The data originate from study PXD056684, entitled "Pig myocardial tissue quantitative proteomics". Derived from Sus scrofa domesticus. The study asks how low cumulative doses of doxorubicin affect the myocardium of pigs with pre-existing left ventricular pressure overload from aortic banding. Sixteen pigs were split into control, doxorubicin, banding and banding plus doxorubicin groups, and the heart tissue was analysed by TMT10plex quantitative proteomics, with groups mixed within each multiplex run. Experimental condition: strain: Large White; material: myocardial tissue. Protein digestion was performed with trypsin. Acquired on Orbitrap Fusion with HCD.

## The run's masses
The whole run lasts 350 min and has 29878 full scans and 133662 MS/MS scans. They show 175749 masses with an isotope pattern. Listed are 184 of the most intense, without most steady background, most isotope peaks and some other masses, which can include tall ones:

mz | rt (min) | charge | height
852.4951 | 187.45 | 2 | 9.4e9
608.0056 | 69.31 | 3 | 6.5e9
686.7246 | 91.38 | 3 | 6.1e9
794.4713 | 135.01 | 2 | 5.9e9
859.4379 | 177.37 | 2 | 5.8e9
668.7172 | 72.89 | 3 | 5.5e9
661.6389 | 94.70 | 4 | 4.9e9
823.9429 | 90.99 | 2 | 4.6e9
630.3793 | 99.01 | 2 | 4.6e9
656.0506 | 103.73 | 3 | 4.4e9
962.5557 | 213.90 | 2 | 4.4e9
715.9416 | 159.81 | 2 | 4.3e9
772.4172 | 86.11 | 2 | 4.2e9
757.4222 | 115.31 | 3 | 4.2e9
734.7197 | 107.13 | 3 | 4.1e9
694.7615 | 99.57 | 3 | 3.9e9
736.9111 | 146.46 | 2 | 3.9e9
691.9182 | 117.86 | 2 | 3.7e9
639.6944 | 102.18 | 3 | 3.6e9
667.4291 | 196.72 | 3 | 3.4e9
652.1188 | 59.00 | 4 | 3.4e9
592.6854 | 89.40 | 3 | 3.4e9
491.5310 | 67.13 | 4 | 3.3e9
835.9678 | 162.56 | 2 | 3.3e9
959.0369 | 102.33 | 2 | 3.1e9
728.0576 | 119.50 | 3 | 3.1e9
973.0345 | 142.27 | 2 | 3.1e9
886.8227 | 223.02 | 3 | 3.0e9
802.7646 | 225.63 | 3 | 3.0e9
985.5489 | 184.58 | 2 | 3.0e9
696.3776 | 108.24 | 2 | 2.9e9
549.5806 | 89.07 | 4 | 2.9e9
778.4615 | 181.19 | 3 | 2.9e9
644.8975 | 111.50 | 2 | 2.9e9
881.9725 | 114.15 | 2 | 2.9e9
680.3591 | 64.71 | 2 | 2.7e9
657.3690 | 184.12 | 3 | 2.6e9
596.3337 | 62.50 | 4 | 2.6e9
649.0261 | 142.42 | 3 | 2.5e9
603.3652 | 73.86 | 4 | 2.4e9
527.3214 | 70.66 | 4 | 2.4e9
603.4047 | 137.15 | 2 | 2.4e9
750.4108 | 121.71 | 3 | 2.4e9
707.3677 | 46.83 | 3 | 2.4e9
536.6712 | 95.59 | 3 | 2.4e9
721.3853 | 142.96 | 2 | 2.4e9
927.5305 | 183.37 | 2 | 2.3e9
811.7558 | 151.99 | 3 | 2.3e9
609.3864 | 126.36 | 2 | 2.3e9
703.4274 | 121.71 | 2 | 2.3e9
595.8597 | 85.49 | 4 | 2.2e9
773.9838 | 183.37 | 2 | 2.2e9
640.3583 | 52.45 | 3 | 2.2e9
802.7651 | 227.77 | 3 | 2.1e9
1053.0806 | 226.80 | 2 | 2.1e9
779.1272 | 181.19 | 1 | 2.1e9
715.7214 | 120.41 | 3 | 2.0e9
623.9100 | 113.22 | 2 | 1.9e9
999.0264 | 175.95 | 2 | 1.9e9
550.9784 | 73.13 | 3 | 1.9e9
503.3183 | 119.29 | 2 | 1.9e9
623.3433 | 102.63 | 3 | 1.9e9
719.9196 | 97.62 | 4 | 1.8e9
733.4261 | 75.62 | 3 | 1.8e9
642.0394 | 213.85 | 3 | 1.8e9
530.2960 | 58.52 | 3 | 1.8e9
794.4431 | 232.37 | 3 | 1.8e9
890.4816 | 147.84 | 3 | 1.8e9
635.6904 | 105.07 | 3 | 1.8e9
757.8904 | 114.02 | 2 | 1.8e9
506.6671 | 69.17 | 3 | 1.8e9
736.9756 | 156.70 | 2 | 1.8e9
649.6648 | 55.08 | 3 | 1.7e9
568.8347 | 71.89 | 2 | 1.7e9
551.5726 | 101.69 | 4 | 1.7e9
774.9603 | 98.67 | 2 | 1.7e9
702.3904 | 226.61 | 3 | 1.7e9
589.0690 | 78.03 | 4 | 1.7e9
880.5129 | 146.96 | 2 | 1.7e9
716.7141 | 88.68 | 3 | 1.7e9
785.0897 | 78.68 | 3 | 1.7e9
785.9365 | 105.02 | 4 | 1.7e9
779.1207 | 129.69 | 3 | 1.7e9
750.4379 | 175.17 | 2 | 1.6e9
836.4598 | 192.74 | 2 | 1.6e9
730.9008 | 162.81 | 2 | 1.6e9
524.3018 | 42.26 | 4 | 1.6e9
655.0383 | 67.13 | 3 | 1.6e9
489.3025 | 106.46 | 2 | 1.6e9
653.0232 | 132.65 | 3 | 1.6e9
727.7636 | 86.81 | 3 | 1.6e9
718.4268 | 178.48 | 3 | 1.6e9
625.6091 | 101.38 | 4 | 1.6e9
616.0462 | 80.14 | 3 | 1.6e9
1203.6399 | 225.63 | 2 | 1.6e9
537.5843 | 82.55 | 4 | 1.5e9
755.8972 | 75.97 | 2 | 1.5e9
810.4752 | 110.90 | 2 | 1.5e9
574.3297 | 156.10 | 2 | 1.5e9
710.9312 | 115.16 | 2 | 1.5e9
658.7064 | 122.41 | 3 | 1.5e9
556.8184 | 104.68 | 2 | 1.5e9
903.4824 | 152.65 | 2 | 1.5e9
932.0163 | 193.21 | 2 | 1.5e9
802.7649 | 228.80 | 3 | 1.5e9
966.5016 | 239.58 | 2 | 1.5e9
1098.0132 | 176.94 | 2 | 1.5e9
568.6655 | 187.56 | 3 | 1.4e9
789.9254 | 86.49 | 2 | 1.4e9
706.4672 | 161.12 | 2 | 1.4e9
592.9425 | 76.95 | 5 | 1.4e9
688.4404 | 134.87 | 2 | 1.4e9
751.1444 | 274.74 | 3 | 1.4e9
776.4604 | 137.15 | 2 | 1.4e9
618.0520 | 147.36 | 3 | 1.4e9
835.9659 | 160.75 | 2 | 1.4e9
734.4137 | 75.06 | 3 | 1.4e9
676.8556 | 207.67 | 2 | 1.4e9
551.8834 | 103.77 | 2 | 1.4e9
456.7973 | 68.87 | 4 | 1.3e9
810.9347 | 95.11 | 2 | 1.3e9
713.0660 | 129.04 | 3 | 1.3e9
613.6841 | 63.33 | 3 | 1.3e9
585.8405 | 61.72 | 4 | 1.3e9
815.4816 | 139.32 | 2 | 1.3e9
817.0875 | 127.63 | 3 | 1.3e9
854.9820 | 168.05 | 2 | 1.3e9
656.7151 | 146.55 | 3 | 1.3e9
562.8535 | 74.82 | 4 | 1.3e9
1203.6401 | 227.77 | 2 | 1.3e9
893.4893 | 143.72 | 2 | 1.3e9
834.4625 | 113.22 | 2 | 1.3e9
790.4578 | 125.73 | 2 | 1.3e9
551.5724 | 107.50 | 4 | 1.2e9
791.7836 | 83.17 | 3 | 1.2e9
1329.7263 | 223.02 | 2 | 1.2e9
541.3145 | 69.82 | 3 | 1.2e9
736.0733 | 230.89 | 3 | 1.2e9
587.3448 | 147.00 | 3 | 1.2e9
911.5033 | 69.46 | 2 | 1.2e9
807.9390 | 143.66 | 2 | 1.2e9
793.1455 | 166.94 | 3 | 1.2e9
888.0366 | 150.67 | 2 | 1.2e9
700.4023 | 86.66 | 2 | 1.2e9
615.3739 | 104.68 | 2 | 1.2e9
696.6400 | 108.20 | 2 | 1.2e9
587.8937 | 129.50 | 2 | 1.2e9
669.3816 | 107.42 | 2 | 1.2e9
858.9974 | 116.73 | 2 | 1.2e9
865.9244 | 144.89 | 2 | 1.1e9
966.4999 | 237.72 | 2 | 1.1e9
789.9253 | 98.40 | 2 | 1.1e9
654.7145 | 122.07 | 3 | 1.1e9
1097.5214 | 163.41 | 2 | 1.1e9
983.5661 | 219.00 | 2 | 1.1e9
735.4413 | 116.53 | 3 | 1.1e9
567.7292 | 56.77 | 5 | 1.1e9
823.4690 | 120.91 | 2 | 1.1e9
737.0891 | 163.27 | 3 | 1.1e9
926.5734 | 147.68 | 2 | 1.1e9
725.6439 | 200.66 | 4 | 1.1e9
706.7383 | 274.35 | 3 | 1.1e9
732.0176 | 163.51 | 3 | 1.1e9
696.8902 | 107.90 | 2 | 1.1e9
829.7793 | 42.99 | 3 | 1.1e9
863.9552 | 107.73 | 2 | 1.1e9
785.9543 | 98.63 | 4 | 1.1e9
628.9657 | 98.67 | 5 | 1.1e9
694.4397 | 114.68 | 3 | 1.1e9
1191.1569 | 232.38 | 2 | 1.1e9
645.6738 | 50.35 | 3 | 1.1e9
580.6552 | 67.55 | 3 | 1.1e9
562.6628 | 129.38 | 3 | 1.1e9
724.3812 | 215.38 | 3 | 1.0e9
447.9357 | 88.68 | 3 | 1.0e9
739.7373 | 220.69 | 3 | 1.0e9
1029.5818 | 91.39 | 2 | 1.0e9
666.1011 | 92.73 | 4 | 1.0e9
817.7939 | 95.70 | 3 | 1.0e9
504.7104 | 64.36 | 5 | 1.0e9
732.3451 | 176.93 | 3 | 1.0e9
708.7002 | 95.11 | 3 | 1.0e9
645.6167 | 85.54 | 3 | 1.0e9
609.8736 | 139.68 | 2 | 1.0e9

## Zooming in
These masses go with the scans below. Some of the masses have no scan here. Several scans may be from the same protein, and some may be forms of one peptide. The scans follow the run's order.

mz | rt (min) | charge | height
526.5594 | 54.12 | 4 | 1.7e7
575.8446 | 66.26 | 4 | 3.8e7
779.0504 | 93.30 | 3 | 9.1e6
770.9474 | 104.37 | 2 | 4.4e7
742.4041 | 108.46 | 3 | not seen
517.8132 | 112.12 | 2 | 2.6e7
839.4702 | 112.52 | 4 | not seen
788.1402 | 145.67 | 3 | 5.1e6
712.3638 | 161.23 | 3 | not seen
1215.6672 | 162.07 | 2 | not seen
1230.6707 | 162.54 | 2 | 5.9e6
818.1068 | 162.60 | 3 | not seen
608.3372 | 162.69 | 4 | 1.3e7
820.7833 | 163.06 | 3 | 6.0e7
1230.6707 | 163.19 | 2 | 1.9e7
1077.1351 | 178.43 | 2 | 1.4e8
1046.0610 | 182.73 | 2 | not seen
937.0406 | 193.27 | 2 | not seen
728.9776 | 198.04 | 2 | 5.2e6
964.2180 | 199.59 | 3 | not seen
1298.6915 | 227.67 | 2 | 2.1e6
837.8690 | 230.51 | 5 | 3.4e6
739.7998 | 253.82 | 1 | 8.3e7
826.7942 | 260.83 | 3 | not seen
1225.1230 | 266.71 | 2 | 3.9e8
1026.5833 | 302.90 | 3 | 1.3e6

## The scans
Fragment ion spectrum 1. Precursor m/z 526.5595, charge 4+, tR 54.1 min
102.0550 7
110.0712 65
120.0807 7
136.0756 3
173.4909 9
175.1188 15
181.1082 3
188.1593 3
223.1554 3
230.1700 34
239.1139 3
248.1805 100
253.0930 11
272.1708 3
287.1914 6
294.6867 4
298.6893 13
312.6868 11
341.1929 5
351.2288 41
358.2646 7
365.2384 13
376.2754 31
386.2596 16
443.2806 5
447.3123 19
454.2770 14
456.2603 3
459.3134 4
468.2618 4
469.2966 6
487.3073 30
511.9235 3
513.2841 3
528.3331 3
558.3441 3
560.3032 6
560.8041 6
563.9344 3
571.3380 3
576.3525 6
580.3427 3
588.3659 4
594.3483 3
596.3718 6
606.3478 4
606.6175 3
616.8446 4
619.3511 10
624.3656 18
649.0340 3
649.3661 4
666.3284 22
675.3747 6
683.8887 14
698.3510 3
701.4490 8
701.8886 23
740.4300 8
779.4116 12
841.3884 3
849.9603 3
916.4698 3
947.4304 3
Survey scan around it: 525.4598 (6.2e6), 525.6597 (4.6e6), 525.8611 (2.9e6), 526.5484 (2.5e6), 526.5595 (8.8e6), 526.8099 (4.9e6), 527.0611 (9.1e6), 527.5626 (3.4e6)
Fragment annotation: no ion series assigned
Matches: no peptide assigned

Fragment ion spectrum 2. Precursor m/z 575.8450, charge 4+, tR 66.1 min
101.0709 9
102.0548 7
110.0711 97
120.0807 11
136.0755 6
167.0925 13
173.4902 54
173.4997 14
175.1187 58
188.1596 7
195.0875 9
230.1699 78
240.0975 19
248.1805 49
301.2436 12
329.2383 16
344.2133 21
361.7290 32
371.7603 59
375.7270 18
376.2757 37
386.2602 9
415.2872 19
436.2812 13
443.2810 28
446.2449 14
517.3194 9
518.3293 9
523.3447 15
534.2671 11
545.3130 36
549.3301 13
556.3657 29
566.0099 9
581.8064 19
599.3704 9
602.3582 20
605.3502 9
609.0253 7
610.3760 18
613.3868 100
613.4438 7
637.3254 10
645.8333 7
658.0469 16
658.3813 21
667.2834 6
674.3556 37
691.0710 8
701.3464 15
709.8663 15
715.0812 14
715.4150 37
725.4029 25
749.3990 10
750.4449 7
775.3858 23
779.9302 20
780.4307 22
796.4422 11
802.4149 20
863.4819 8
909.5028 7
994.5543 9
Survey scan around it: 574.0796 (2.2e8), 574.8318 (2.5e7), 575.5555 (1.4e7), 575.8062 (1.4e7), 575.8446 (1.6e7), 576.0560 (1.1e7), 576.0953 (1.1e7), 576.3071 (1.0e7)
Fragment annotation:
  175.1187 y1
  371.7603 y4++
  436.2812 y5++
  549.3301 y7++
  566.0099 y11+++
  609.0253 y12+++
  658.0469 y13+++
  329.2383 b1
  605.3502 b3
  749.3990 b5
  602.3582 b7++
  715.4150 b9++
  779.9302 b10++
  301.2436 a1
  599.3704 internal-GSPK(tmt)
  102.0548 Imm-E
  120.0807 Imm-F
  230.1699 intact tag
  658.3813 y13+++ 13C
  780.4307 b10++ 13C
Matches:
1) (tmt)-VFEGSPK(tmt)PEEPLK(tmt)R	99%
Protein: Neutral cholesterol ester hydrolase 1 (A0A8D1XYH7)

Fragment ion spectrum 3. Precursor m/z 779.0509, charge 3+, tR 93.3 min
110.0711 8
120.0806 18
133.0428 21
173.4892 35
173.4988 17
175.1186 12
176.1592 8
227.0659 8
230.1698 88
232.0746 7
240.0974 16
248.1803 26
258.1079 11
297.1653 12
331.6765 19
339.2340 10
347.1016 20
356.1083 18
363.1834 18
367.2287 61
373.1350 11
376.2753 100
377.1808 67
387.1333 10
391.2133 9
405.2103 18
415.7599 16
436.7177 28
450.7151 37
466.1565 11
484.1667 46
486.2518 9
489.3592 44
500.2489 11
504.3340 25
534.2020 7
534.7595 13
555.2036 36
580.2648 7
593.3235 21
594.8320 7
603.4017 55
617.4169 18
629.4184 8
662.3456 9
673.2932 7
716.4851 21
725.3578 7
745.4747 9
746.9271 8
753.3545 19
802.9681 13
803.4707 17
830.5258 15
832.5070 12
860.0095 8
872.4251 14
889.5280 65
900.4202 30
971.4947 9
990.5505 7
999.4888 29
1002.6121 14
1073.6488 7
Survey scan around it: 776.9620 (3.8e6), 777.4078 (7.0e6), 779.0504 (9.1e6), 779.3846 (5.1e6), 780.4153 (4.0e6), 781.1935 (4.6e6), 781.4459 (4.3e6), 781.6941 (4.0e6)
Fragment annotation:
  376.2753 y1
  489.3592 y2
  603.4017 y3
  716.4851 y4
  830.5258 y5
  990.5505 y6
  367.2287 b1
  593.3235 b3
  297.1653 b3++
  753.3545 b4
  377.1808 b4++
  900.4202 b5
  450.7151 b5++
  999.4888 b6
  500.2489 b6++
  580.2648 b7++
  673.2932 b9++
  339.2340 a1
  725.3578 a4
  872.4251 a5
  971.4947 a6
  232.0746 internal-C(cam)A
  347.1016 internal-C(cam)AD
  387.1333 internal-PEC(cam)
  534.2020 internal-PEC(cam)F
  110.0711 Imm-H
  120.0806 Imm-F
  133.0428 Imm-C(cam)
  230.1698 intact tag
Matches:
1) (tmt)-HPEC(cam)FVC(cam)ADC(cam)NLNLK(tmt)	99%
Protein: PDZ and LIM domain protein 3 (PDLIM3, Q6QGC0)

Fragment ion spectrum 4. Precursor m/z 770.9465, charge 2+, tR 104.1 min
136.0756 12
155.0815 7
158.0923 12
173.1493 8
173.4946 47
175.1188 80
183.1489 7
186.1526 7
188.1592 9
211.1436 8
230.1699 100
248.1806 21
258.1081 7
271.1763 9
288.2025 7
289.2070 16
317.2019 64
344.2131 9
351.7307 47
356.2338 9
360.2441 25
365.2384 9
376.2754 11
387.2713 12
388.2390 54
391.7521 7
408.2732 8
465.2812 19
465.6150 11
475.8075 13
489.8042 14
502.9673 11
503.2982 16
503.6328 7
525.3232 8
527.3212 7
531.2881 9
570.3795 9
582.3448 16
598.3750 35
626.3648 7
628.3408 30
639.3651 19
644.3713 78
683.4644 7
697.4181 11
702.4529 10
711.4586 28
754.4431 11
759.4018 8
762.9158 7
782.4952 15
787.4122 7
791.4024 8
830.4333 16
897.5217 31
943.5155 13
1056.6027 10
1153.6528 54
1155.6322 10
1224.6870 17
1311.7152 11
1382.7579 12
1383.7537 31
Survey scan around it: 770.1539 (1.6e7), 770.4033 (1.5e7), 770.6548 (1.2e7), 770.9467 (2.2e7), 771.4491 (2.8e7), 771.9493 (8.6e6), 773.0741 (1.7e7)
Fragment annotation:
  175.1188 y1
  288.2025 y2
  387.2713 y3
  644.3713 y5
  759.4018 y6
  830.4333 y7
  943.5155 y8
  1056.6027 y9
  1153.6528 y10
  1224.6870 y11
  317.2019 b1
  388.2390 b2
  598.3750 b4
  711.4586 b5
  782.4952 b6
  897.5217 b7
  158.0923 y1-NH3
  271.1763 y2-NH3
  626.3648 y5-H2O
  289.2070 a1
  360.2441 a2
  570.3795 a4
  683.4644 a5
  183.1489 internal-PL-CO
  211.1436 internal-PL
  258.1081 internal-QE
  230.1699 intact tag
Matches:
1) (tmt)-SAPLIADQEVLR	99%
Protein: Neutral cholesterol ester hydrolase 1 (A0A8D1XYH7)

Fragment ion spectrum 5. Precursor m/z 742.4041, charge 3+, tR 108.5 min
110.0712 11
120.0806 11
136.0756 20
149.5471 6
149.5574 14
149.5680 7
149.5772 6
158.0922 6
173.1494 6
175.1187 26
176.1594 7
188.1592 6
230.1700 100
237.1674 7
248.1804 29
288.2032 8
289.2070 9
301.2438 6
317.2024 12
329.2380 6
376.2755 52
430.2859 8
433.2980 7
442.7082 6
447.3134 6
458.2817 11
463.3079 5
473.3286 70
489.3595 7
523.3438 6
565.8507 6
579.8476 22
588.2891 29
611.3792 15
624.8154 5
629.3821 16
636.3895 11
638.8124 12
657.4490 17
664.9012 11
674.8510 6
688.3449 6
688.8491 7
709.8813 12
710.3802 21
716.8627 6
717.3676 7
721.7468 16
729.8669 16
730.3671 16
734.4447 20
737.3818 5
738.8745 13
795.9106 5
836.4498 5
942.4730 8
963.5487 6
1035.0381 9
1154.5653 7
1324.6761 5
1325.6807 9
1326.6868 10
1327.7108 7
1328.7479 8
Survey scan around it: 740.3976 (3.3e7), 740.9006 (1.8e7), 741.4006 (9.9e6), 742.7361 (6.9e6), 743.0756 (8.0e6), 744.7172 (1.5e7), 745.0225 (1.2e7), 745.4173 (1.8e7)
Fragment annotation:
  376.2755 y1
  473.3286 y2
  237.1674 y2++
  636.3895 y3
  588.2891 b8++
  638.8124 b9++
  688.3449 b10++
  738.8745 b11++
  729.8669 b11-H2O++
  136.0756 Imm-Y
  230.1700 intact tag
  688.8491 b10++ 13C
  730.3671 b11-H2O++ 13C
Matches:
1) (tmt)-MRPPEGYDTVTLYPK(tmt)	99%
Protein: PDZ and LIM domain protein 3 (PDLIM3, Q6QGC0)

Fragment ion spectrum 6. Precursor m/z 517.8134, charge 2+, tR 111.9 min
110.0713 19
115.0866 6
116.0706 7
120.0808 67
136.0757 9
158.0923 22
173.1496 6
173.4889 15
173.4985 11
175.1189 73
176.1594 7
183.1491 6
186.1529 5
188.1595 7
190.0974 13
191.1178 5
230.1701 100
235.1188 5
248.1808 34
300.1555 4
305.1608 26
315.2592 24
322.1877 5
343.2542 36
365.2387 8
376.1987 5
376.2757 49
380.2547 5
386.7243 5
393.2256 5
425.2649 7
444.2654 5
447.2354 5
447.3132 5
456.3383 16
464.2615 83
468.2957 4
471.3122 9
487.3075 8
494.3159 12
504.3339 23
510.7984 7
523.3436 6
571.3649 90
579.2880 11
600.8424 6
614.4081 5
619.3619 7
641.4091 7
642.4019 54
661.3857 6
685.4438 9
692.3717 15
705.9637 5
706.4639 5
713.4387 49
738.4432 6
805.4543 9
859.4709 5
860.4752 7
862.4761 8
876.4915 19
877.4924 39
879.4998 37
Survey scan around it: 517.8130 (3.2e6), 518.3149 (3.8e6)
Fragment annotation:
  175.1189 y1
  322.1877 y2
  393.2256 y3
  464.2615 y4
  579.2880 y5
  692.3717 y6
  343.2542 b1
  456.3383 b2
  571.3649 b3
  642.4019 b4
  713.4387 b5
  158.0923 y1-NH3
  305.1608 y2-NH3
  376.1987 y3-NH3
  447.2354 y4-NH3
  315.2592 a1
  614.4081 a4
  685.4438 a5
  300.1555 internal-LDA
  120.0808 Imm-F
  230.1701 intact tag
Matches:
1) (tmt)-LLDAAFR	99%
Protein: Neutral cholesterol ester hydrolase 1 (A0A8D1XYH7)

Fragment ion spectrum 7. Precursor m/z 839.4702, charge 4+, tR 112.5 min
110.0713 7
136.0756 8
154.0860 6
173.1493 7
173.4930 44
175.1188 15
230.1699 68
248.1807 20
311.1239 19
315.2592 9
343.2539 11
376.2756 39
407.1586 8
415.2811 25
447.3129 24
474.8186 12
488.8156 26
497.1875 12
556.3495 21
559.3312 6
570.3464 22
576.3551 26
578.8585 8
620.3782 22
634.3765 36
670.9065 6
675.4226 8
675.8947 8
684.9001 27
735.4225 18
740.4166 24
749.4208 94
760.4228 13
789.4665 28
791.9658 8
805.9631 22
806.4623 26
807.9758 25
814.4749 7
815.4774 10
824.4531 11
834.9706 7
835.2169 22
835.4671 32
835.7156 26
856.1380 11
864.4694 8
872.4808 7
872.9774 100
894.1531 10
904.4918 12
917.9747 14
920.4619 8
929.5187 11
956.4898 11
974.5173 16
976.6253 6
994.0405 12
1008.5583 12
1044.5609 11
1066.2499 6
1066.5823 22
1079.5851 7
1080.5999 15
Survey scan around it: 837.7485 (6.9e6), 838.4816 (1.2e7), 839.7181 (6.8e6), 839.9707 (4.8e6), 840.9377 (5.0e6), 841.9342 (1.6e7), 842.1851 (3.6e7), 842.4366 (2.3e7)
Fragment annotation:
  376.2756 y1
  447.3129 y2
  576.3551 y3
  675.4226 y4
  789.4665 y5
  904.4918 y6
  760.4228 y9++
  824.4531 y10++
  872.9774 y11++
  929.5187 y12++
  994.0405 y13++
  1044.5609 y14++
  343.2539 b1
  415.2811 b3++
  976.6253 b4
  488.8156 b4++
  570.3464 b5++
  634.3765 b6++
  684.9001 b7++
  749.4208 b8++
  805.9631 b9++
  856.1380 b15+++
  894.1531 b16+++
  559.3312 y3-NH3
  864.4694 y11-NH3++
  675.8947 b7-H2O++
  740.4166 b8-H2O++
  315.2592 a1
  834.9706 precursor-H2O++++
  835.2169 precursor-NH3++++
  956.4898 internal-PQK(tmt)EED
  136.0756 Imm-Y
  230.1699 intact tag
  806.4623 b9++ 13C
  835.4671 precursor-NH3++++ 13C
  835.7156 precursor-NH3++++ 13C2
Matches:
1) (tmt)-LK(tmt)EFYQTEIPQK(tmt)EEDNVEAK(tmt)	99%
Protein: Coiled-coil domain-containing protein 141 (A0A8D0Z1M2)

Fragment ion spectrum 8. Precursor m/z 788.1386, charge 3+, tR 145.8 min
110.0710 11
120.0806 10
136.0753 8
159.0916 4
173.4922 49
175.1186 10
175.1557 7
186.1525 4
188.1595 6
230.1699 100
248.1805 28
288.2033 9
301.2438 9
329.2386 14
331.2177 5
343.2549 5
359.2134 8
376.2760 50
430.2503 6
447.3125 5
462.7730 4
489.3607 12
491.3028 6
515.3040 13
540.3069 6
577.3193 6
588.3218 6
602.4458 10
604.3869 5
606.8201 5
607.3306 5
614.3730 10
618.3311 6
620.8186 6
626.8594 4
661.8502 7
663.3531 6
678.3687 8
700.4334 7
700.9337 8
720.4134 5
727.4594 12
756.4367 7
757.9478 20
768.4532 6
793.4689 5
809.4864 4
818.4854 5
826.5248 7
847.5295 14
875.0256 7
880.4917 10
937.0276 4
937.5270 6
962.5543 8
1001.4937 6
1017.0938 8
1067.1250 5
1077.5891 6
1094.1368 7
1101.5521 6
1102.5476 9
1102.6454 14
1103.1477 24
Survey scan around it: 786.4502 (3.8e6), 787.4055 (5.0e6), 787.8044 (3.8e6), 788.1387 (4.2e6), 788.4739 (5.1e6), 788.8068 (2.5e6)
Fragment annotation:
  376.2760 y1
  489.3607 y2
  602.4458 y3
  818.4854 y12++
  875.0256 y13++
  614.3730 b3
  727.4594 b4
  937.5270 b14++
  809.4864 y12-H2O++
  491.3028 b7-NH3++
  230.1699 intact tag
Matches:
1) K(tmt)QQISLATQM(ox)VRMILK(tmt)	25%
2) K(tmt)QQISLATQMVRM(ox)ILK(tmt)	20%
3) other	55%
Positional isomers that this scan does not fully resolve.
Protein: T-complex protein 1 subunit epsilon (A0A8D1CTH2), if the peptide is right

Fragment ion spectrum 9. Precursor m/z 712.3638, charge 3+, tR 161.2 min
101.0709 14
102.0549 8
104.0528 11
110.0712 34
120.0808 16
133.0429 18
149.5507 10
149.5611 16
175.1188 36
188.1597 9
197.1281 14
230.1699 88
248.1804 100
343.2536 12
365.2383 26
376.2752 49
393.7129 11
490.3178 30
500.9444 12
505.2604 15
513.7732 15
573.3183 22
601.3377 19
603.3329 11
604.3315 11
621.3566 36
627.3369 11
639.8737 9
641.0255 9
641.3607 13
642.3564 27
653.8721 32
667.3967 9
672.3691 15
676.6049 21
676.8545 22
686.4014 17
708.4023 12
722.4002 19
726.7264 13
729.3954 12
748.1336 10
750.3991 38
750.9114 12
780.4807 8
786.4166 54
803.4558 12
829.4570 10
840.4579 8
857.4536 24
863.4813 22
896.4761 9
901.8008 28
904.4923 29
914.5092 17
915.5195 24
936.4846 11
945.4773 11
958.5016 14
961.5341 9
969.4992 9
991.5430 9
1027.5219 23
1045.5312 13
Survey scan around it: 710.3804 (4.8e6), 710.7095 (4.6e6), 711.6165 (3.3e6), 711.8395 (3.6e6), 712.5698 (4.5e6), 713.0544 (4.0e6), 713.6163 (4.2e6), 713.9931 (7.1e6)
Fragment annotation: no ion series assigned
Matches: unassigned
Seems to contain ions of: (tmt)-LEEAGGATSVQIEMNK(tmt) (3+, m/z 712.38): y1 376.2752, y2 490.3178, b3 601.3377, y3 621.3566, b5 729.3954, y4 750.3991, b6 786.4166, b7 857.4536, y5 863.4813, b8 958.5016, y6 991.5430, b9 1045.5312

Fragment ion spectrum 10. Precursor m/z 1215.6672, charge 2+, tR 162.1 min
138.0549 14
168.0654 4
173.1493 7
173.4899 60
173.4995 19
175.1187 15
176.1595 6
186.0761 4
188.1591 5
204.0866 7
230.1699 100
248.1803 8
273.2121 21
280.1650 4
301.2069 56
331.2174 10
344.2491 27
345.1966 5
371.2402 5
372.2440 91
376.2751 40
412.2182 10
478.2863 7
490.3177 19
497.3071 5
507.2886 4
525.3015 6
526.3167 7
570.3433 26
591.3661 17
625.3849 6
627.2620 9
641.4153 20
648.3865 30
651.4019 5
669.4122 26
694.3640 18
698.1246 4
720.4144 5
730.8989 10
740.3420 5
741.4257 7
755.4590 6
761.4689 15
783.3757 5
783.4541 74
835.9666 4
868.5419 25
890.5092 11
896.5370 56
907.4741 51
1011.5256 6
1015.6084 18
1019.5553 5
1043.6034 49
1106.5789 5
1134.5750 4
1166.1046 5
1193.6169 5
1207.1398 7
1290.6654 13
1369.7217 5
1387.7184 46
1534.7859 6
Fragment annotation:
  376.2751 y1
  490.3177 y2
  591.3661 y3
  648.3865 y4
  761.4689 y5
  890.5092 y6
  1019.5553 y7
  1106.5789 y8
  1193.6169 y9
  1290.6654 y10
  1387.7184 y11
  694.3640 y11++
  1534.7859 y12
  301.2069 b1
  372.2440 b2
  570.3433 b4
  669.4122 b5
  783.4541 b6
  896.5370 b7
  1043.6034 b8
  1369.7217 y11-H2O
  651.4019 b5-H2O
  273.2121 a1
  344.2491 a2
  641.4153 a5
  755.4590 a6
  868.5419 a7
  1015.6084 a8
  1207.1398 precursor-NH3++
  412.2182 internal-PTVN
  525.3015 internal-PTVNL
  627.2620 internal-PPSSEE
  230.1699 intact tag
Matches:
1) (tmt)-AAPTVNLFPPSSEELGTNK(tmt)	99%
Protein: Ig lambda chain C region (P01846)

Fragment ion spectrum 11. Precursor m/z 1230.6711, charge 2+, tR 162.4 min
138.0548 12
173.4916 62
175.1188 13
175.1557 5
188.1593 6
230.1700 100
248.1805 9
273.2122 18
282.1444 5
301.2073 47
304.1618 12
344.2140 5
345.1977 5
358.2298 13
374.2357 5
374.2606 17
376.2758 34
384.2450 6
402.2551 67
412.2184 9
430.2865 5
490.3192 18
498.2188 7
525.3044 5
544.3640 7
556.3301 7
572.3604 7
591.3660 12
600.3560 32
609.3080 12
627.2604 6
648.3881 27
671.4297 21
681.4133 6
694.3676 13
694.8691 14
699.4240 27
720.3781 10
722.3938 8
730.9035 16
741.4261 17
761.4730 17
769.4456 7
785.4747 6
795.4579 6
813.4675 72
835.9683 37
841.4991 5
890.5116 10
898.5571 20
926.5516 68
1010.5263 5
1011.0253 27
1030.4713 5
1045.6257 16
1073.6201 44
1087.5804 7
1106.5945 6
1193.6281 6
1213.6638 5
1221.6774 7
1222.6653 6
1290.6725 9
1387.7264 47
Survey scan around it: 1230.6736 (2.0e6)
Fragment annotation:
  376.2758 y1
  490.3192 y2
  591.3660 y3
  648.3881 y4
  761.4730 y5
  890.5116 y6
  1106.5945 y8
  1193.6281 y9
  1290.6725 y10
  1387.7264 y11
  694.3676 y11++
  301.2073 b1
  402.2551 b2
  600.3560 b4
  699.4240 b5
  813.4675 b6
  926.5516 b7
  1073.6201 b8
  384.2450 b2-H2O
  681.4133 b5-H2O
  795.4579 b6-H2O
  273.2122 a1
  374.2606 a2
  572.3604 a4
  671.4297 a5
  785.4747 a6
  898.5571 a7
  1045.6257 a8
  1221.6774 precursor-H2O++
  282.1444 internal-PPS
  412.2184 internal-PTVN
  498.2188 internal-PPSSE
  525.3044 internal-PTVNL
  627.2604 internal-PPSSEE
  230.1700 intact tag
  694.8691 y11++ 13C
Matches:
1) (tmt)-ATPTVNLFPPSSEELGTNK(tmt)	99%
Protein: a variant or close relative of Ig lambda chain C region (P01846)

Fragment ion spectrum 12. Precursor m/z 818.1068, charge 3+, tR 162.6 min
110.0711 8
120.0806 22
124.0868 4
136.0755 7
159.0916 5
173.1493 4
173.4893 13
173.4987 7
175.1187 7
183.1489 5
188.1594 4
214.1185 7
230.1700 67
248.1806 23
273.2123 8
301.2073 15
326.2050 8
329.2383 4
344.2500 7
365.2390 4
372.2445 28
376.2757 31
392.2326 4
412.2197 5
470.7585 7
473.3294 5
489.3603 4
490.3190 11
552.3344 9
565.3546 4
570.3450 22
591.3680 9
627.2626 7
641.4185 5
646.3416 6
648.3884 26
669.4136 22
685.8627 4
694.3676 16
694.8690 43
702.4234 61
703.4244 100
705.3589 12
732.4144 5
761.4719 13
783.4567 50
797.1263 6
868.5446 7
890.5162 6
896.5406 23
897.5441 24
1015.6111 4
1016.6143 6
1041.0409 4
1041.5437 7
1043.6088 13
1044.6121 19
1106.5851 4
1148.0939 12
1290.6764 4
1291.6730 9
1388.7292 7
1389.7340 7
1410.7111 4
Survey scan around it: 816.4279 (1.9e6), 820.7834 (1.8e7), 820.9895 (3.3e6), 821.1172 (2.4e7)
Relative to scan 10, this peptide measures about 21.98 Da heavier. Shared peaks include that scan's b7, b8, y1, y2, y3, y4, y5 and y6. Moved by the same mass, divided by the ion's charge: that scan's y7 to 1041.5437, y11++ to 705.3589.
Fragment annotation:
  376.2757 y1
  490.3190 y2
  591.3680 y3
  648.3884 y4
  761.4719 y5
  890.5162 y6
  1041.5437 y7
  705.3589 y11++
  1041.0409 y17++
  694.3676 y17+++
  301.2073 b1
  372.2445 b2
  570.3450 b4
  669.4136 b5
  783.4567 b6
  896.5406 b7
  1043.6088 b8
  552.3344 b4-H2O
  273.2123 a1
  344.2500 a2
  641.4185 a5
  868.5446 a7
  1015.6111 a8
  412.2197 internal-PTVN
  120.0806 Imm-F
  230.1700 intact tag
  897.5441 b7 13C
Matches:
1) (tmt)-AAPTVNLFPPSSEELGTNK(tmt) + a sodium ion in place of a proton (+21.982 Da) (site open)	90%
Protein: Ig lambda chain C region (P01846)

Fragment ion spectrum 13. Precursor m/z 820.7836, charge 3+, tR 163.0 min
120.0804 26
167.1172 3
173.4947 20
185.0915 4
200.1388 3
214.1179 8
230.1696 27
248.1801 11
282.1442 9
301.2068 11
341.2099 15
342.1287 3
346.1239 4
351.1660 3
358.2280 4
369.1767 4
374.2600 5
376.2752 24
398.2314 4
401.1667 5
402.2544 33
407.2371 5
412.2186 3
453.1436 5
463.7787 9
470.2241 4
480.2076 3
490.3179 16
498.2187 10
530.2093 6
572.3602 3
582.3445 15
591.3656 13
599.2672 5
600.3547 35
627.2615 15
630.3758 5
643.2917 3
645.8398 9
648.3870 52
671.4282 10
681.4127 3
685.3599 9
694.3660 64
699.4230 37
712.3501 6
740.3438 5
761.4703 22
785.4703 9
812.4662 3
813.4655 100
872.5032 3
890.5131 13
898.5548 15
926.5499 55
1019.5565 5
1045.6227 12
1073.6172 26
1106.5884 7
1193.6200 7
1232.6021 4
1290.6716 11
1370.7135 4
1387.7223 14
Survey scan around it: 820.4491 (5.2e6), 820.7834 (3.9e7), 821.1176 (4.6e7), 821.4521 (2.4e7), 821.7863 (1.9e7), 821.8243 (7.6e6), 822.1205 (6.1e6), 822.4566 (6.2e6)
The same neutral mass as scan 11, at another charge. Shared peaks include that scan's y4, y5, y6, y8, y9, y10, y11 and y11++.
Fragment annotation:
  376.2752 y1
  490.3179 y2
  591.3656 y3
  648.3870 y4
  761.4703 y5
  890.5131 y6
  1019.5565 y7
  1106.5884 y8
  1193.6200 y9
  1290.6716 y10
  645.8398 y10++
  1387.7223 y11
  694.3660 y11++
  301.2068 b1
  402.2544 b2
  600.3547 b4
  699.4230 b5
  813.4655 b6
  926.5499 b7
  1073.6172 b8
  630.3758 y4-H2O
  872.5032 y6-H2O
  685.3599 y11-H2O++
  582.3445 b4-H2O
  681.4127 b5-H2O
  374.2600 a2
  572.3602 a4
  671.4282 a5
  785.4703 a6
  898.5548 a7
  1045.6227 a8
  185.0915 internal-PS
  214.1179 internal-VN
  282.1442 internal-PPS
  346.1239 internal-SEE
  369.1767 internal-PPSS
  401.1667 internal-PSSE
  412.2186 internal-PTVN
  498.2187 internal-PPSSE
  530.2093 internal-PSSEE
  627.2615 internal-PPSSEE
  643.2917 internal-PSSEEL
  120.0804 Imm-F
  230.1696 intact tag
Matches:
1) (tmt)-ATPTVNLFPPSSEELGTNK(tmt)	99%
Protein: a variant or close relative of Ig lambda chain C region (P01846)

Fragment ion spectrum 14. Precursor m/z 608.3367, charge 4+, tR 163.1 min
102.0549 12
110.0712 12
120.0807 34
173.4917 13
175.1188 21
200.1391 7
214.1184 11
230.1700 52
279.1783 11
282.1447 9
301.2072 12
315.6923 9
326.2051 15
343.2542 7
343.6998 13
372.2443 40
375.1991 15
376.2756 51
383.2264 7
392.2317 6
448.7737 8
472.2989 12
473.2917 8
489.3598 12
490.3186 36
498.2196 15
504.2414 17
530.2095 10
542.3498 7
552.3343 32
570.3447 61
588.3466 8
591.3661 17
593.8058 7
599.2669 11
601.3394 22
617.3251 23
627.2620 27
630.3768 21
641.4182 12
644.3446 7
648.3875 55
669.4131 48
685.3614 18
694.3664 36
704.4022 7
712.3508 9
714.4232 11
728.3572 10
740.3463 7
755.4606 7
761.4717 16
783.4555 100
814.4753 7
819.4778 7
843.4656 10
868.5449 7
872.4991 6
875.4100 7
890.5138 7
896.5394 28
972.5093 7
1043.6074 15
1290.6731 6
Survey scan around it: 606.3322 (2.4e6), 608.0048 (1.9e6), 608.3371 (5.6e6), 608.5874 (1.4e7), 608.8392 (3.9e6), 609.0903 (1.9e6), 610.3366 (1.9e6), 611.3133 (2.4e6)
Same neutral mass as scan 10, at another charge. Shared peaks include that scan's y1, y2, y3, y4, y5, y6, y10 and y11++.
Fragment annotation:
  376.2756 y1
  490.3186 y2
  591.3661 y3
  648.3875 y4
  761.4717 y5
  890.5138 y6
  1290.6731 y10
  694.3664 y11++
  301.2072 b1
  372.2443 b2
  570.3447 b4
  669.4131 b5
  783.4555 b6
  896.5394 b7
  1043.6074 b8
  473.2917 y2-NH3
  630.3768 y4-H2O
  315.6923 y4-H2O++
  872.4991 y6-H2O
  685.3614 y11-H2O++
  972.5093 y16-H2O++
  552.3343 b4-H2O
  542.3498 a4
  641.4182 a5
  755.4606 a6
  868.5449 a7
  214.1184 internal-VN
  282.1447 internal-PPS
  498.2196 internal-PPSSE
  530.2095 internal-PSSEE
  627.2620 internal-PPSSEE
  102.0549 Imm-E
  120.0807 Imm-F
  230.1700 intact tag
Matches:
1) (tmt)-AAPTVNLFPPSSEELGTNK(tmt)	99%
Protein: Ig lambda chain C region (P01846)

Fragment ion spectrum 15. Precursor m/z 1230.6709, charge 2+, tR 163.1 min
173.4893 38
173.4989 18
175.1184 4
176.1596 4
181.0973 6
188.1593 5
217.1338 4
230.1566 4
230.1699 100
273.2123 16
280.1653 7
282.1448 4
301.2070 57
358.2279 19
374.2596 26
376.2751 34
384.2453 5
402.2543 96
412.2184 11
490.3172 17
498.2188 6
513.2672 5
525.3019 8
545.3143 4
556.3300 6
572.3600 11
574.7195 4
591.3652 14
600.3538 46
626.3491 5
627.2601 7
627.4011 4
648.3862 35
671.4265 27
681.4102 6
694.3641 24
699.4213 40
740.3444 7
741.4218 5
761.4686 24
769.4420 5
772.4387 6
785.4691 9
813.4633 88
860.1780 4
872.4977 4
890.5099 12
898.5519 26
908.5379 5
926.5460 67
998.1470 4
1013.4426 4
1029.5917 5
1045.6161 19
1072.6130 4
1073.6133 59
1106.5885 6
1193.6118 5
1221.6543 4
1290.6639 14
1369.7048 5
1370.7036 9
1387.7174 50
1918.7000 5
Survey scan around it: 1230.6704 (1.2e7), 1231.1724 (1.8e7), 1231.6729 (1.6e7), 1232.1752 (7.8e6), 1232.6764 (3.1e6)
Same precursor as scan 11. Recurring here: that scan's y4, y5, y6, y8, y9, y10, y11 and y11++.
Fragment annotation:
  376.2751 y1
  490.3172 y2
  591.3652 y3
  648.3862 y4
  761.4686 y5
  890.5099 y6
  1106.5885 y8
  1193.6118 y9
  1290.6639 y10
  1387.7174 y11
  694.3641 y11++
  301.2070 b1
  402.2543 b2
  600.3538 b4
  699.4213 b5
  813.4633 b6
  926.5460 b7
  1073.6133 b8
  872.4977 y6-H2O
  1369.7048 y11-H2O
  1370.7036 y11-NH3
  384.2453 b2-H2O
  681.4102 b5-H2O
  908.5379 b7-H2O
  273.2123 a1
  374.2596 a2
  572.3600 a4
  671.4265 a5
  785.4691 a6
  898.5519 a7
  1045.6161 a8
  1221.6543 precursor-H2O++
  282.1448 internal-PPS
  412.2184 internal-PTVN
  498.2188 internal-PPSSE
  525.3019 internal-PTVNL
  627.2601 internal-PPSSEE
  230.1699 intact tag
Matches:
1) (tmt)-ATPTVNLFPPSSEELGTNK(tmt)	99%
Protein: a variant or close relative of Ig lambda chain C region (P01846)

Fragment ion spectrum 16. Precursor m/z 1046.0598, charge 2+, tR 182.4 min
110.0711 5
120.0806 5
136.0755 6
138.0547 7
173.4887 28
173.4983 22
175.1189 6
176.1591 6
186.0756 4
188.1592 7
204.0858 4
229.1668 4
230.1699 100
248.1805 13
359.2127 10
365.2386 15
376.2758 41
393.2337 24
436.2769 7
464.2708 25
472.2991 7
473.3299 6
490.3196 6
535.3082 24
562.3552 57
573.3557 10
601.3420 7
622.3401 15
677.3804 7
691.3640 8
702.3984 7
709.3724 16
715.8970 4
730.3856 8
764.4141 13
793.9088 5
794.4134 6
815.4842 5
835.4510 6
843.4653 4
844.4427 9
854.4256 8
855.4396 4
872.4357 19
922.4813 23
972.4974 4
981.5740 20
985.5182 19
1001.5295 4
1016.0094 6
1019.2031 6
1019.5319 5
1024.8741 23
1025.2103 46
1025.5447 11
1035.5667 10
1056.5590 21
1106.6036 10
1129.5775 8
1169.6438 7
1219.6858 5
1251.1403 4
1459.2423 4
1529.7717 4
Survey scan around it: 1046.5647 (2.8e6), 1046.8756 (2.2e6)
Fragment annotation:
  376.2758 y1
  562.3552 y2
  677.3804 y3
  764.4141 y4
  835.4510 y5
  922.4813 y6
  1035.5667 y7
  1106.6036 y8
  1219.6858 y9
  393.2337 b1
  464.2708 b2
  535.3082 b3
  622.3401 b4
  709.3724 b5
  872.4357 b6
  985.5182 b7
  1056.5590 b8
  1169.6438 b9
  1529.7717 b13
  601.3420 y9-H2O++
  691.3640 b5-H2O
  854.4256 b6-H2O
  365.2386 a1
  436.2769 a2
  844.4427 a6
  136.0755 Imm-Y
  230.1699 intact tag
Matches:
1) (tmt)-YAASSYLALSASDWK(tmt)	99%
Protein: Ig lambda chain C region (P01846)

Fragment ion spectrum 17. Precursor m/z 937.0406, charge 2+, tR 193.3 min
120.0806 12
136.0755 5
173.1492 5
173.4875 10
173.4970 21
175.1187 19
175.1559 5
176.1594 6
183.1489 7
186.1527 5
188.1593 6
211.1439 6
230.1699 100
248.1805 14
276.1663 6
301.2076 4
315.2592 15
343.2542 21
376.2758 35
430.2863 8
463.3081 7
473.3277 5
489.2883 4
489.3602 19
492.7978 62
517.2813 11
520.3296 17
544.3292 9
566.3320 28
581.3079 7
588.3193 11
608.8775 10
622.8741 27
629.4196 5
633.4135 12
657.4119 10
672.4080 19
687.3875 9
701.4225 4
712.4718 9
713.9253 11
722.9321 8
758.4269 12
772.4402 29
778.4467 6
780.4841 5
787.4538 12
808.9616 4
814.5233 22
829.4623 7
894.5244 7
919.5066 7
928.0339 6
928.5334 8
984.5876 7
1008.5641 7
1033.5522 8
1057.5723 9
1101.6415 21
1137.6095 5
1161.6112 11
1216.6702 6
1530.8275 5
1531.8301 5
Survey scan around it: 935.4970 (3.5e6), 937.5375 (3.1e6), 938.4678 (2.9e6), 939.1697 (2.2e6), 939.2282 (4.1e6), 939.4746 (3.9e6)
Fragment annotation:
  175.1187 y1
  276.1663 y2
  712.4718 y6
  1101.6415 y9
  1216.6702 y10
  1530.8275 y14
  343.2542 b1
  430.2863 b2
  544.3292 b4
  657.4119 b5
  772.4402 b6
  919.5066 b7
  1033.5522 b8
  1161.6112 b9
  315.2592 a1
  629.4196 a5
  928.0339 precursor-H2O++
  928.5334 precursor-NH3++
  120.0806 Imm-F
  230.1699 intact tag
  1531.8301 y14 13C
Matches:
1) (tmt)-LSGGIDFNQPLIITR	99%
Protein: PDZ and LIM domain protein 3 (PDLIM3, Q6QGC0)
Probable second peptide in the scan: (tmt)-ASEAVAALDPLDLK(tmt) (2+, m/z 936.05): y1 376.2758, y2 489.3602, b3 517.2813, b4 588.3193, b5 687.3875, b6 758.4269, y5 814.5233, b7 829.4623, b9 1057.5723

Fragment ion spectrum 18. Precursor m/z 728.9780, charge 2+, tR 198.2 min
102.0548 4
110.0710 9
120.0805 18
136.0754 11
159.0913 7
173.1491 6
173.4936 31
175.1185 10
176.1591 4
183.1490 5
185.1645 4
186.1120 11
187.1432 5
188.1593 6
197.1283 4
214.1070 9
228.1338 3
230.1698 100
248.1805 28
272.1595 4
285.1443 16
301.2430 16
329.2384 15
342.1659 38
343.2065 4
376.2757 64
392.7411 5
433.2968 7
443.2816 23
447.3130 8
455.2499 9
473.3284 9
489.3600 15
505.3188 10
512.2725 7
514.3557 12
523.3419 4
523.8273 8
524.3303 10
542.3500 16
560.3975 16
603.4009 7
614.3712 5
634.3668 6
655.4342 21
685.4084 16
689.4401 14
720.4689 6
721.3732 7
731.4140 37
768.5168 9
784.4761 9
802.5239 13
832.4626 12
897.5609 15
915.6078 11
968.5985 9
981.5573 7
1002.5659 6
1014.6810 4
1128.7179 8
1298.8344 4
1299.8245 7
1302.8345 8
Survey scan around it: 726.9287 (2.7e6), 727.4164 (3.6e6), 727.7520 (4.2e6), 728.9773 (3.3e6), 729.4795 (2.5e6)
Fragment annotation:
  376.2757 y1
  489.3600 y2
  560.3975 y3
  689.4401 y4
  802.5239 y5
  915.6078 y6
  1014.6810 y7
  1128.7179 y8
  329.2384 b1
  443.2816 b2
  542.3500 b3
  655.4342 b4
  768.5168 b5
  897.5609 b6
  968.5985 b7
  301.2430 a1
  514.3557 a3
  720.4689 precursor-NH3++
  102.0548 Imm-E
  230.1698 intact tag
Matches:
1) (tmt)-VNVLLEAIK(tmt)	99%
Protein: Coiled-coil domain-containing protein 141 (A0A8D0Z1M2)

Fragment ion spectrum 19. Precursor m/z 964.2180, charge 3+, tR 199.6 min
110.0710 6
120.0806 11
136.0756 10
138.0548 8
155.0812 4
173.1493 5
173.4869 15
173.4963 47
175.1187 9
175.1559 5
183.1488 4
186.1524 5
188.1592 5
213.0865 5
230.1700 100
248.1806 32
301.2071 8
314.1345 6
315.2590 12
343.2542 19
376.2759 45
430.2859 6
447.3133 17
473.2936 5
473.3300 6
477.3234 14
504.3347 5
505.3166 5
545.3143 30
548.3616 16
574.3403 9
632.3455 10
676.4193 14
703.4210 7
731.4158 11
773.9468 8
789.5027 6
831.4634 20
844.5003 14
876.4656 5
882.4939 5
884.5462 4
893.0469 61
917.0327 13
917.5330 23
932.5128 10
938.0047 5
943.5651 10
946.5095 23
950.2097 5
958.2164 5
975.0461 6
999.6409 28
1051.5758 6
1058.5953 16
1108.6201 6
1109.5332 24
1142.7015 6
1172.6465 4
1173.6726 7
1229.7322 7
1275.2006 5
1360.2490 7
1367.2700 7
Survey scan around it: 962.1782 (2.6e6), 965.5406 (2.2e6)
Fragment annotation:
  376.2759 y1
  447.3133 y2
  548.3616 y3
  676.4193 y4
  789.5027 y5
  999.6409 y7
  1229.7322 y9
  917.0327 y12++
  1173.6726 y17++
  343.2542 b1
  430.2859 b2
  545.3143 b3
  632.3455 b4
  731.4158 b5
  844.5003 b6
  943.5651 b7
  1058.5953 b8
  773.9468 b10++
  831.4634 b11++
  946.5095 b13++
  1051.5758 b15++
  315.2590 a1
  703.4210 a5
  958.2164 precursor-H2O+++
  473.2936 internal-K(tmt)D
  574.3403 internal-K(tmt)DT
  230.1700 intact tag
  917.5330 y12++ 13C
Matches:
1) (tmt)-ISDSVLVDMK(tmt)DTEPLIQTAK(tmt)	99%
Protein: T-complex protein 1 subunit epsilon (A0A8D1CTH2)

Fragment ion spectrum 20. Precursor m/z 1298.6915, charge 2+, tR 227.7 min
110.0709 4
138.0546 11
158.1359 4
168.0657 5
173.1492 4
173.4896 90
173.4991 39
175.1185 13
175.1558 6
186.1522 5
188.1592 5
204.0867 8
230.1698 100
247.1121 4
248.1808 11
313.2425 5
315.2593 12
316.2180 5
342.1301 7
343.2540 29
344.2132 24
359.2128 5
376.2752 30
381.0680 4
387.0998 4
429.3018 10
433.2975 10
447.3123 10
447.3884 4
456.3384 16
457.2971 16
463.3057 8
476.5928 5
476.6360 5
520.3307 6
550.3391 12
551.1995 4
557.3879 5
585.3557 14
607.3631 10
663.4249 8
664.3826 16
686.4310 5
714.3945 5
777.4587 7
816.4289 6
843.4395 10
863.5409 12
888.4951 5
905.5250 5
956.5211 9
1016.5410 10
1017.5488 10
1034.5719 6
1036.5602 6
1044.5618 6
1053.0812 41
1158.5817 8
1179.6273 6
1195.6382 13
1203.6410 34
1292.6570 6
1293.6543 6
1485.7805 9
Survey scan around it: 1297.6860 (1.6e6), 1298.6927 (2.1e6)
Fragment annotation:
  376.2752 y1
  463.3057 y2
  550.3391 y3
  663.4249 y4
  863.5409 y6
  343.2540 b1
  456.3384 b2
  557.3879 b3
  686.4310 b4
  1016.5410 b7
  1292.6570 b9
  315.2593 a1
  230.1698 intact tag
  1017.5488 b7 13C
  1293.6543 b9 13C
Matches:
1) (tmt)-LLTETNDFEPDEVSLLSSK(tmt) as its M+1 isotope	99%
Protein: Coiled-coil domain-containing protein 141 (A0A8D0Z1M2)

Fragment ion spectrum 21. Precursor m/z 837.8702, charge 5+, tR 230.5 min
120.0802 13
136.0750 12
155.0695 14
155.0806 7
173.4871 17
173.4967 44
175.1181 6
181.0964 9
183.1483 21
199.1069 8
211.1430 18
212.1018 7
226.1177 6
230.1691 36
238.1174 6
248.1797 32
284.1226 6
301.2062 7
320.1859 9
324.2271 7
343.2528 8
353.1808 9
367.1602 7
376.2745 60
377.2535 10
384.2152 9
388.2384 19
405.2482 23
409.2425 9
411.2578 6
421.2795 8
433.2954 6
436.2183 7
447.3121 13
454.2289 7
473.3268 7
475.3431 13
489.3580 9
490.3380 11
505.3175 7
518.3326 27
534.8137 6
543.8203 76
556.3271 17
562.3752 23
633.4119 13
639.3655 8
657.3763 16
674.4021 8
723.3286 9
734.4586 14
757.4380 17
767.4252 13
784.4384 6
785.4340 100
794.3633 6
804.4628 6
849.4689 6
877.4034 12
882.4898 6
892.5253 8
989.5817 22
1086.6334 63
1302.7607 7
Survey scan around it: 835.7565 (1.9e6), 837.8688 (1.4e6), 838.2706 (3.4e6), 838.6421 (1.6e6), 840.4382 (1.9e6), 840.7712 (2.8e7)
Fragment annotation:
  376.2745 y1
  475.3431 y2
  562.3752 y3
  633.4119 y4
  734.4586 y5
  892.5253 y7
  989.5817 y8
  1086.6334 y9
  543.8203 y9++
  301.2062 b1
  388.2384 b2
  556.3271 b4
  657.3763 b5
  785.4340 b6
  882.4898 b7
  1302.7607 b11
  534.8137 y9-H2O++
  639.3655 b5-H2O
  767.4252 b6-H2O
  757.4380 a6
  155.0806 internal-GP
  181.0964 internal-PT-H2O
  183.1483 internal-PL-CO
  199.1069 internal-PT
  211.1430 internal-PL
  212.1018 internal-GGP
  226.1177 internal-QP
  284.1226 internal-PDA
  324.2271 internal-PLL
  353.1808 internal-PPSA
  405.2482 internal-PPPL
  409.2425 internal-PTPL
  421.2795 internal-PPLL
  454.2289 internal-PPSAT
  518.3326 internal-PPPLL
  230.1691 intact tag
Matches:
1) (tmt)-ASPATQPPPLLPPSATGPDATVGGPAPTPLLPPSATASVK(tmt)	90%
Protein: KH domain-containing, RNA-binding, signal transduction-associated protein 1 (A0A8D1MG85)

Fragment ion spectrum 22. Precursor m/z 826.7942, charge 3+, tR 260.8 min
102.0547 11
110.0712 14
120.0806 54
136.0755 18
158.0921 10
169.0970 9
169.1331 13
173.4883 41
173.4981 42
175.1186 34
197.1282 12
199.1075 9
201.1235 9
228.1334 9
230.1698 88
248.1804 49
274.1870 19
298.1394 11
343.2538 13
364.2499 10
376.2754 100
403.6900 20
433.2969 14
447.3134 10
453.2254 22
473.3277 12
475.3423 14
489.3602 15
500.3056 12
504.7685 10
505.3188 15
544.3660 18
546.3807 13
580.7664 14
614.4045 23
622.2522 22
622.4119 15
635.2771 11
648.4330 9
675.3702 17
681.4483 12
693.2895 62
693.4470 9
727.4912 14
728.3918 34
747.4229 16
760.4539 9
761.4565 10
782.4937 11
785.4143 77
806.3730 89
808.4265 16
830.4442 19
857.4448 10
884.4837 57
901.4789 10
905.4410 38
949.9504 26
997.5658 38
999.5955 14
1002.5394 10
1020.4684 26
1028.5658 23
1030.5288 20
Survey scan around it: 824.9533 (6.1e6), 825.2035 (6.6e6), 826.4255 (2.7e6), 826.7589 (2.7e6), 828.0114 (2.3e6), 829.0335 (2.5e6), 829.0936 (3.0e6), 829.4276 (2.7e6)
Fragment annotation:
  376.2754 y1
  505.3188 y2
  808.4265 y5
  504.7685 y7++
  343.2538 b1
  614.4045 b4
  727.4912 b5
  999.5955 b8
  473.3277 a3
  102.0547 Imm-E
  230.1698 intact tag
Matches:
1) (tmt)-ISAILSNAIDVGSSLSESEK(tmt)	90%
Protein: Coiled-coil domain-containing protein 141 (A0A8D0Z1M2)

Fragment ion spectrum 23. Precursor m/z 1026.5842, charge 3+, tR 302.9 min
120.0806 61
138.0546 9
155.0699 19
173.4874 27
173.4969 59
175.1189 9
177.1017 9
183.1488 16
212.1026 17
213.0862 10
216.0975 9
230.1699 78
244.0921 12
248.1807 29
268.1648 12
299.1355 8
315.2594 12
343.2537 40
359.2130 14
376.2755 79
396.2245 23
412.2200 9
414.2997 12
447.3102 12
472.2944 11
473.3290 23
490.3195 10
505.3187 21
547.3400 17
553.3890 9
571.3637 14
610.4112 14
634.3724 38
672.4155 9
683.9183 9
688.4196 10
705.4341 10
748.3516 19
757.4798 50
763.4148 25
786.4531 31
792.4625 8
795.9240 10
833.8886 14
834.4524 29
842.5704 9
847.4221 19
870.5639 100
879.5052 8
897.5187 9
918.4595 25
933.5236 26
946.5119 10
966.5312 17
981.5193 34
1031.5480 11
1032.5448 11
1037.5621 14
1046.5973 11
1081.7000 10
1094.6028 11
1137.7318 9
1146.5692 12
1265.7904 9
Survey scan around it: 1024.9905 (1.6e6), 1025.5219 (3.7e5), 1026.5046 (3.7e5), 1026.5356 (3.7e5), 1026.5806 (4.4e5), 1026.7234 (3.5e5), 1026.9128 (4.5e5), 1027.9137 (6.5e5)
Fragment annotation:
  376.2755 y1
  490.3195 y2
  547.3400 y3
  634.3724 y4
  763.4148 y5
  834.4524 y6
  981.5193 y7
  1094.6028 y8
  343.2537 b1
  553.3890 b3
  610.4112 b4
  757.4798 b5
  870.5639 b6
  1137.7318 b9
  1265.7904 b10
  315.2594 a1
  842.5704 a6
  216.0975 internal-SQ
  268.1648 internal-PIG
  396.2245 internal-PLGQ
  120.0806 Imm-F
  230.1699 intact tag
Matches:
1) (tmt)-IPIGFIPLGQTSTLSQTLFAESGNK(tmt)	99%
Protein: Acylglycerol kinase, mitochondrial (A0A4X1V2B5)

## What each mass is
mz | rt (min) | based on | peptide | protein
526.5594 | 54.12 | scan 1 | unknown | -
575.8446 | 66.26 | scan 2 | (tmt)-VFEGSPK(tmt)PEEPLK(tmt)R | Neutral cholesterol ester hydrolase 1 (A0A8D1XYH7)
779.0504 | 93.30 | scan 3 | (tmt)-HPEC(cam)FVC(cam)ADC(cam)NLNLK(tmt) | PDLIM3
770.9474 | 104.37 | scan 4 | (tmt)-SAPLIADQEVLR | Neutral cholesterol ester hydrolase 1 (A0A8D1XYH7)
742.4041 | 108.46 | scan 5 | (tmt)-MRPPEGYDTVTLYPK(tmt) | PDLIM3
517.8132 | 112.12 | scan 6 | (tmt)-LLDAAFR | Neutral cholesterol ester hydrolase 1 (A0A8D1XYH7)
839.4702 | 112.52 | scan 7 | (tmt)-LK(tmt)EFYQTEIPQK(tmt)EEDNVEAK(tmt) | Coiled-coil domain-containing protein 141 (A0A8D0Z1M2)
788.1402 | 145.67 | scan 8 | K(tmt)QQISLATQM(ox)VRMILK(tmt) (only a guess) | T-complex protein 1 subunit epsilon (A0A8D1CTH2), if the peptide is right
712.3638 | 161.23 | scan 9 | unknown | -
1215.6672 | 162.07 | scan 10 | (tmt)-AAPTVNLFPPSSEELGTNK(tmt) | Ig lambda chain C region (P01846)
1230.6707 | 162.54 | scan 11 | (tmt)-ATPTVNLFPPSSEELGTNK(tmt) | a variant or close relative of Ig lambda chain C region (P01846)
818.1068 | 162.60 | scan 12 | (tmt)-AAPTVNLFPPSSEELGTNK(tmt) with a sodium ion in place of a proton (+21.982 Da); the site is not settled | Ig lambda chain C region (P01846)
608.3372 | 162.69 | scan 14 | (tmt)-AAPTVNLFPPSSEELGTNK(tmt) | Ig lambda chain C region (P01846)
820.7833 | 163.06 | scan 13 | (tmt)-ATPTVNLFPPSSEELGTNK(tmt) | a variant or close relative of Ig lambda chain C region (P01846)
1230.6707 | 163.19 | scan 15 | (tmt)-ATPTVNLFPPSSEELGTNK(tmt) | a variant or close relative of Ig lambda chain C region (P01846)
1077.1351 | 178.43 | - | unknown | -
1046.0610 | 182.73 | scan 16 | (tmt)-YAASSYLALSASDWK(tmt) | Ig lambda chain C region (P01846)
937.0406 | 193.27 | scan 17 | (tmt)-LSGGIDFNQPLIITR | PDLIM3
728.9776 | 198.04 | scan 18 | (tmt)-VNVLLEAIK(tmt) | Coiled-coil domain-containing protein 141 (A0A8D0Z1M2)
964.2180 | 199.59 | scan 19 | (tmt)-ISDSVLVDMK(tmt)DTEPLIQTAK(tmt) | T-complex protein 1 subunit epsilon (A0A8D1CTH2)
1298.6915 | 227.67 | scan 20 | (tmt)-LLTETNDFEPDEVSLLSSK(tmt) as its M+1 isotope | Coiled-coil domain-containing protein 141 (A0A8D0Z1M2)
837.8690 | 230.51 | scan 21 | (tmt)-ASPATQPPPLLPPSATGPDATVGGPAPTPLLPPSATASVK(tmt) | KH domain-containing, RNA-binding, signal transduction-associated protein 1 (A0A8D1MG85)
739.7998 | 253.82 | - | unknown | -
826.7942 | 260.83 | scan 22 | (tmt)-ISAILSNAIDVGSSLSESEK(tmt) | Coiled-coil domain-containing protein 141 (A0A8D0Z1M2)
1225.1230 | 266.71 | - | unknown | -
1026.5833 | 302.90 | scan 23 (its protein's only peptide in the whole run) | (tmt)-IPIGFIPLGQTSTLSQTLFAESGNK(tmt) | Acylglycerol kinase, mitochondrial (A0A4X1V2B5) (rests on one peptide)

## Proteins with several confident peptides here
- Scans 2, 4 and 6: 3 peptides of Neutral cholesterol ester hydrolase 1 (A0A8D1XYH7). These scans cover residues 35-41, 94-107 and 324-335 of its 408 residues.
- Scans 3, 5 and 17: 3 peptides of PDZ and LIM domain protein 3 (PDLIM3, Q6QGC0). These scans cover residues 17-31, 315-329 and 350-364 of its 365 residues.
- Scans 7, 18, 20 and 22: 4 peptides of Coiled-coil domain-containing protein 141 (A0A8D0Z1M2). These scans cover residues 477-496, 521-539, 581-600 and 978-986 of its 1528 residues.
- Scans 10, 11, 12, 13, 14, 15 and 16: 3 peptides of Ig lambda chain C region (P01846) or of its close relatives.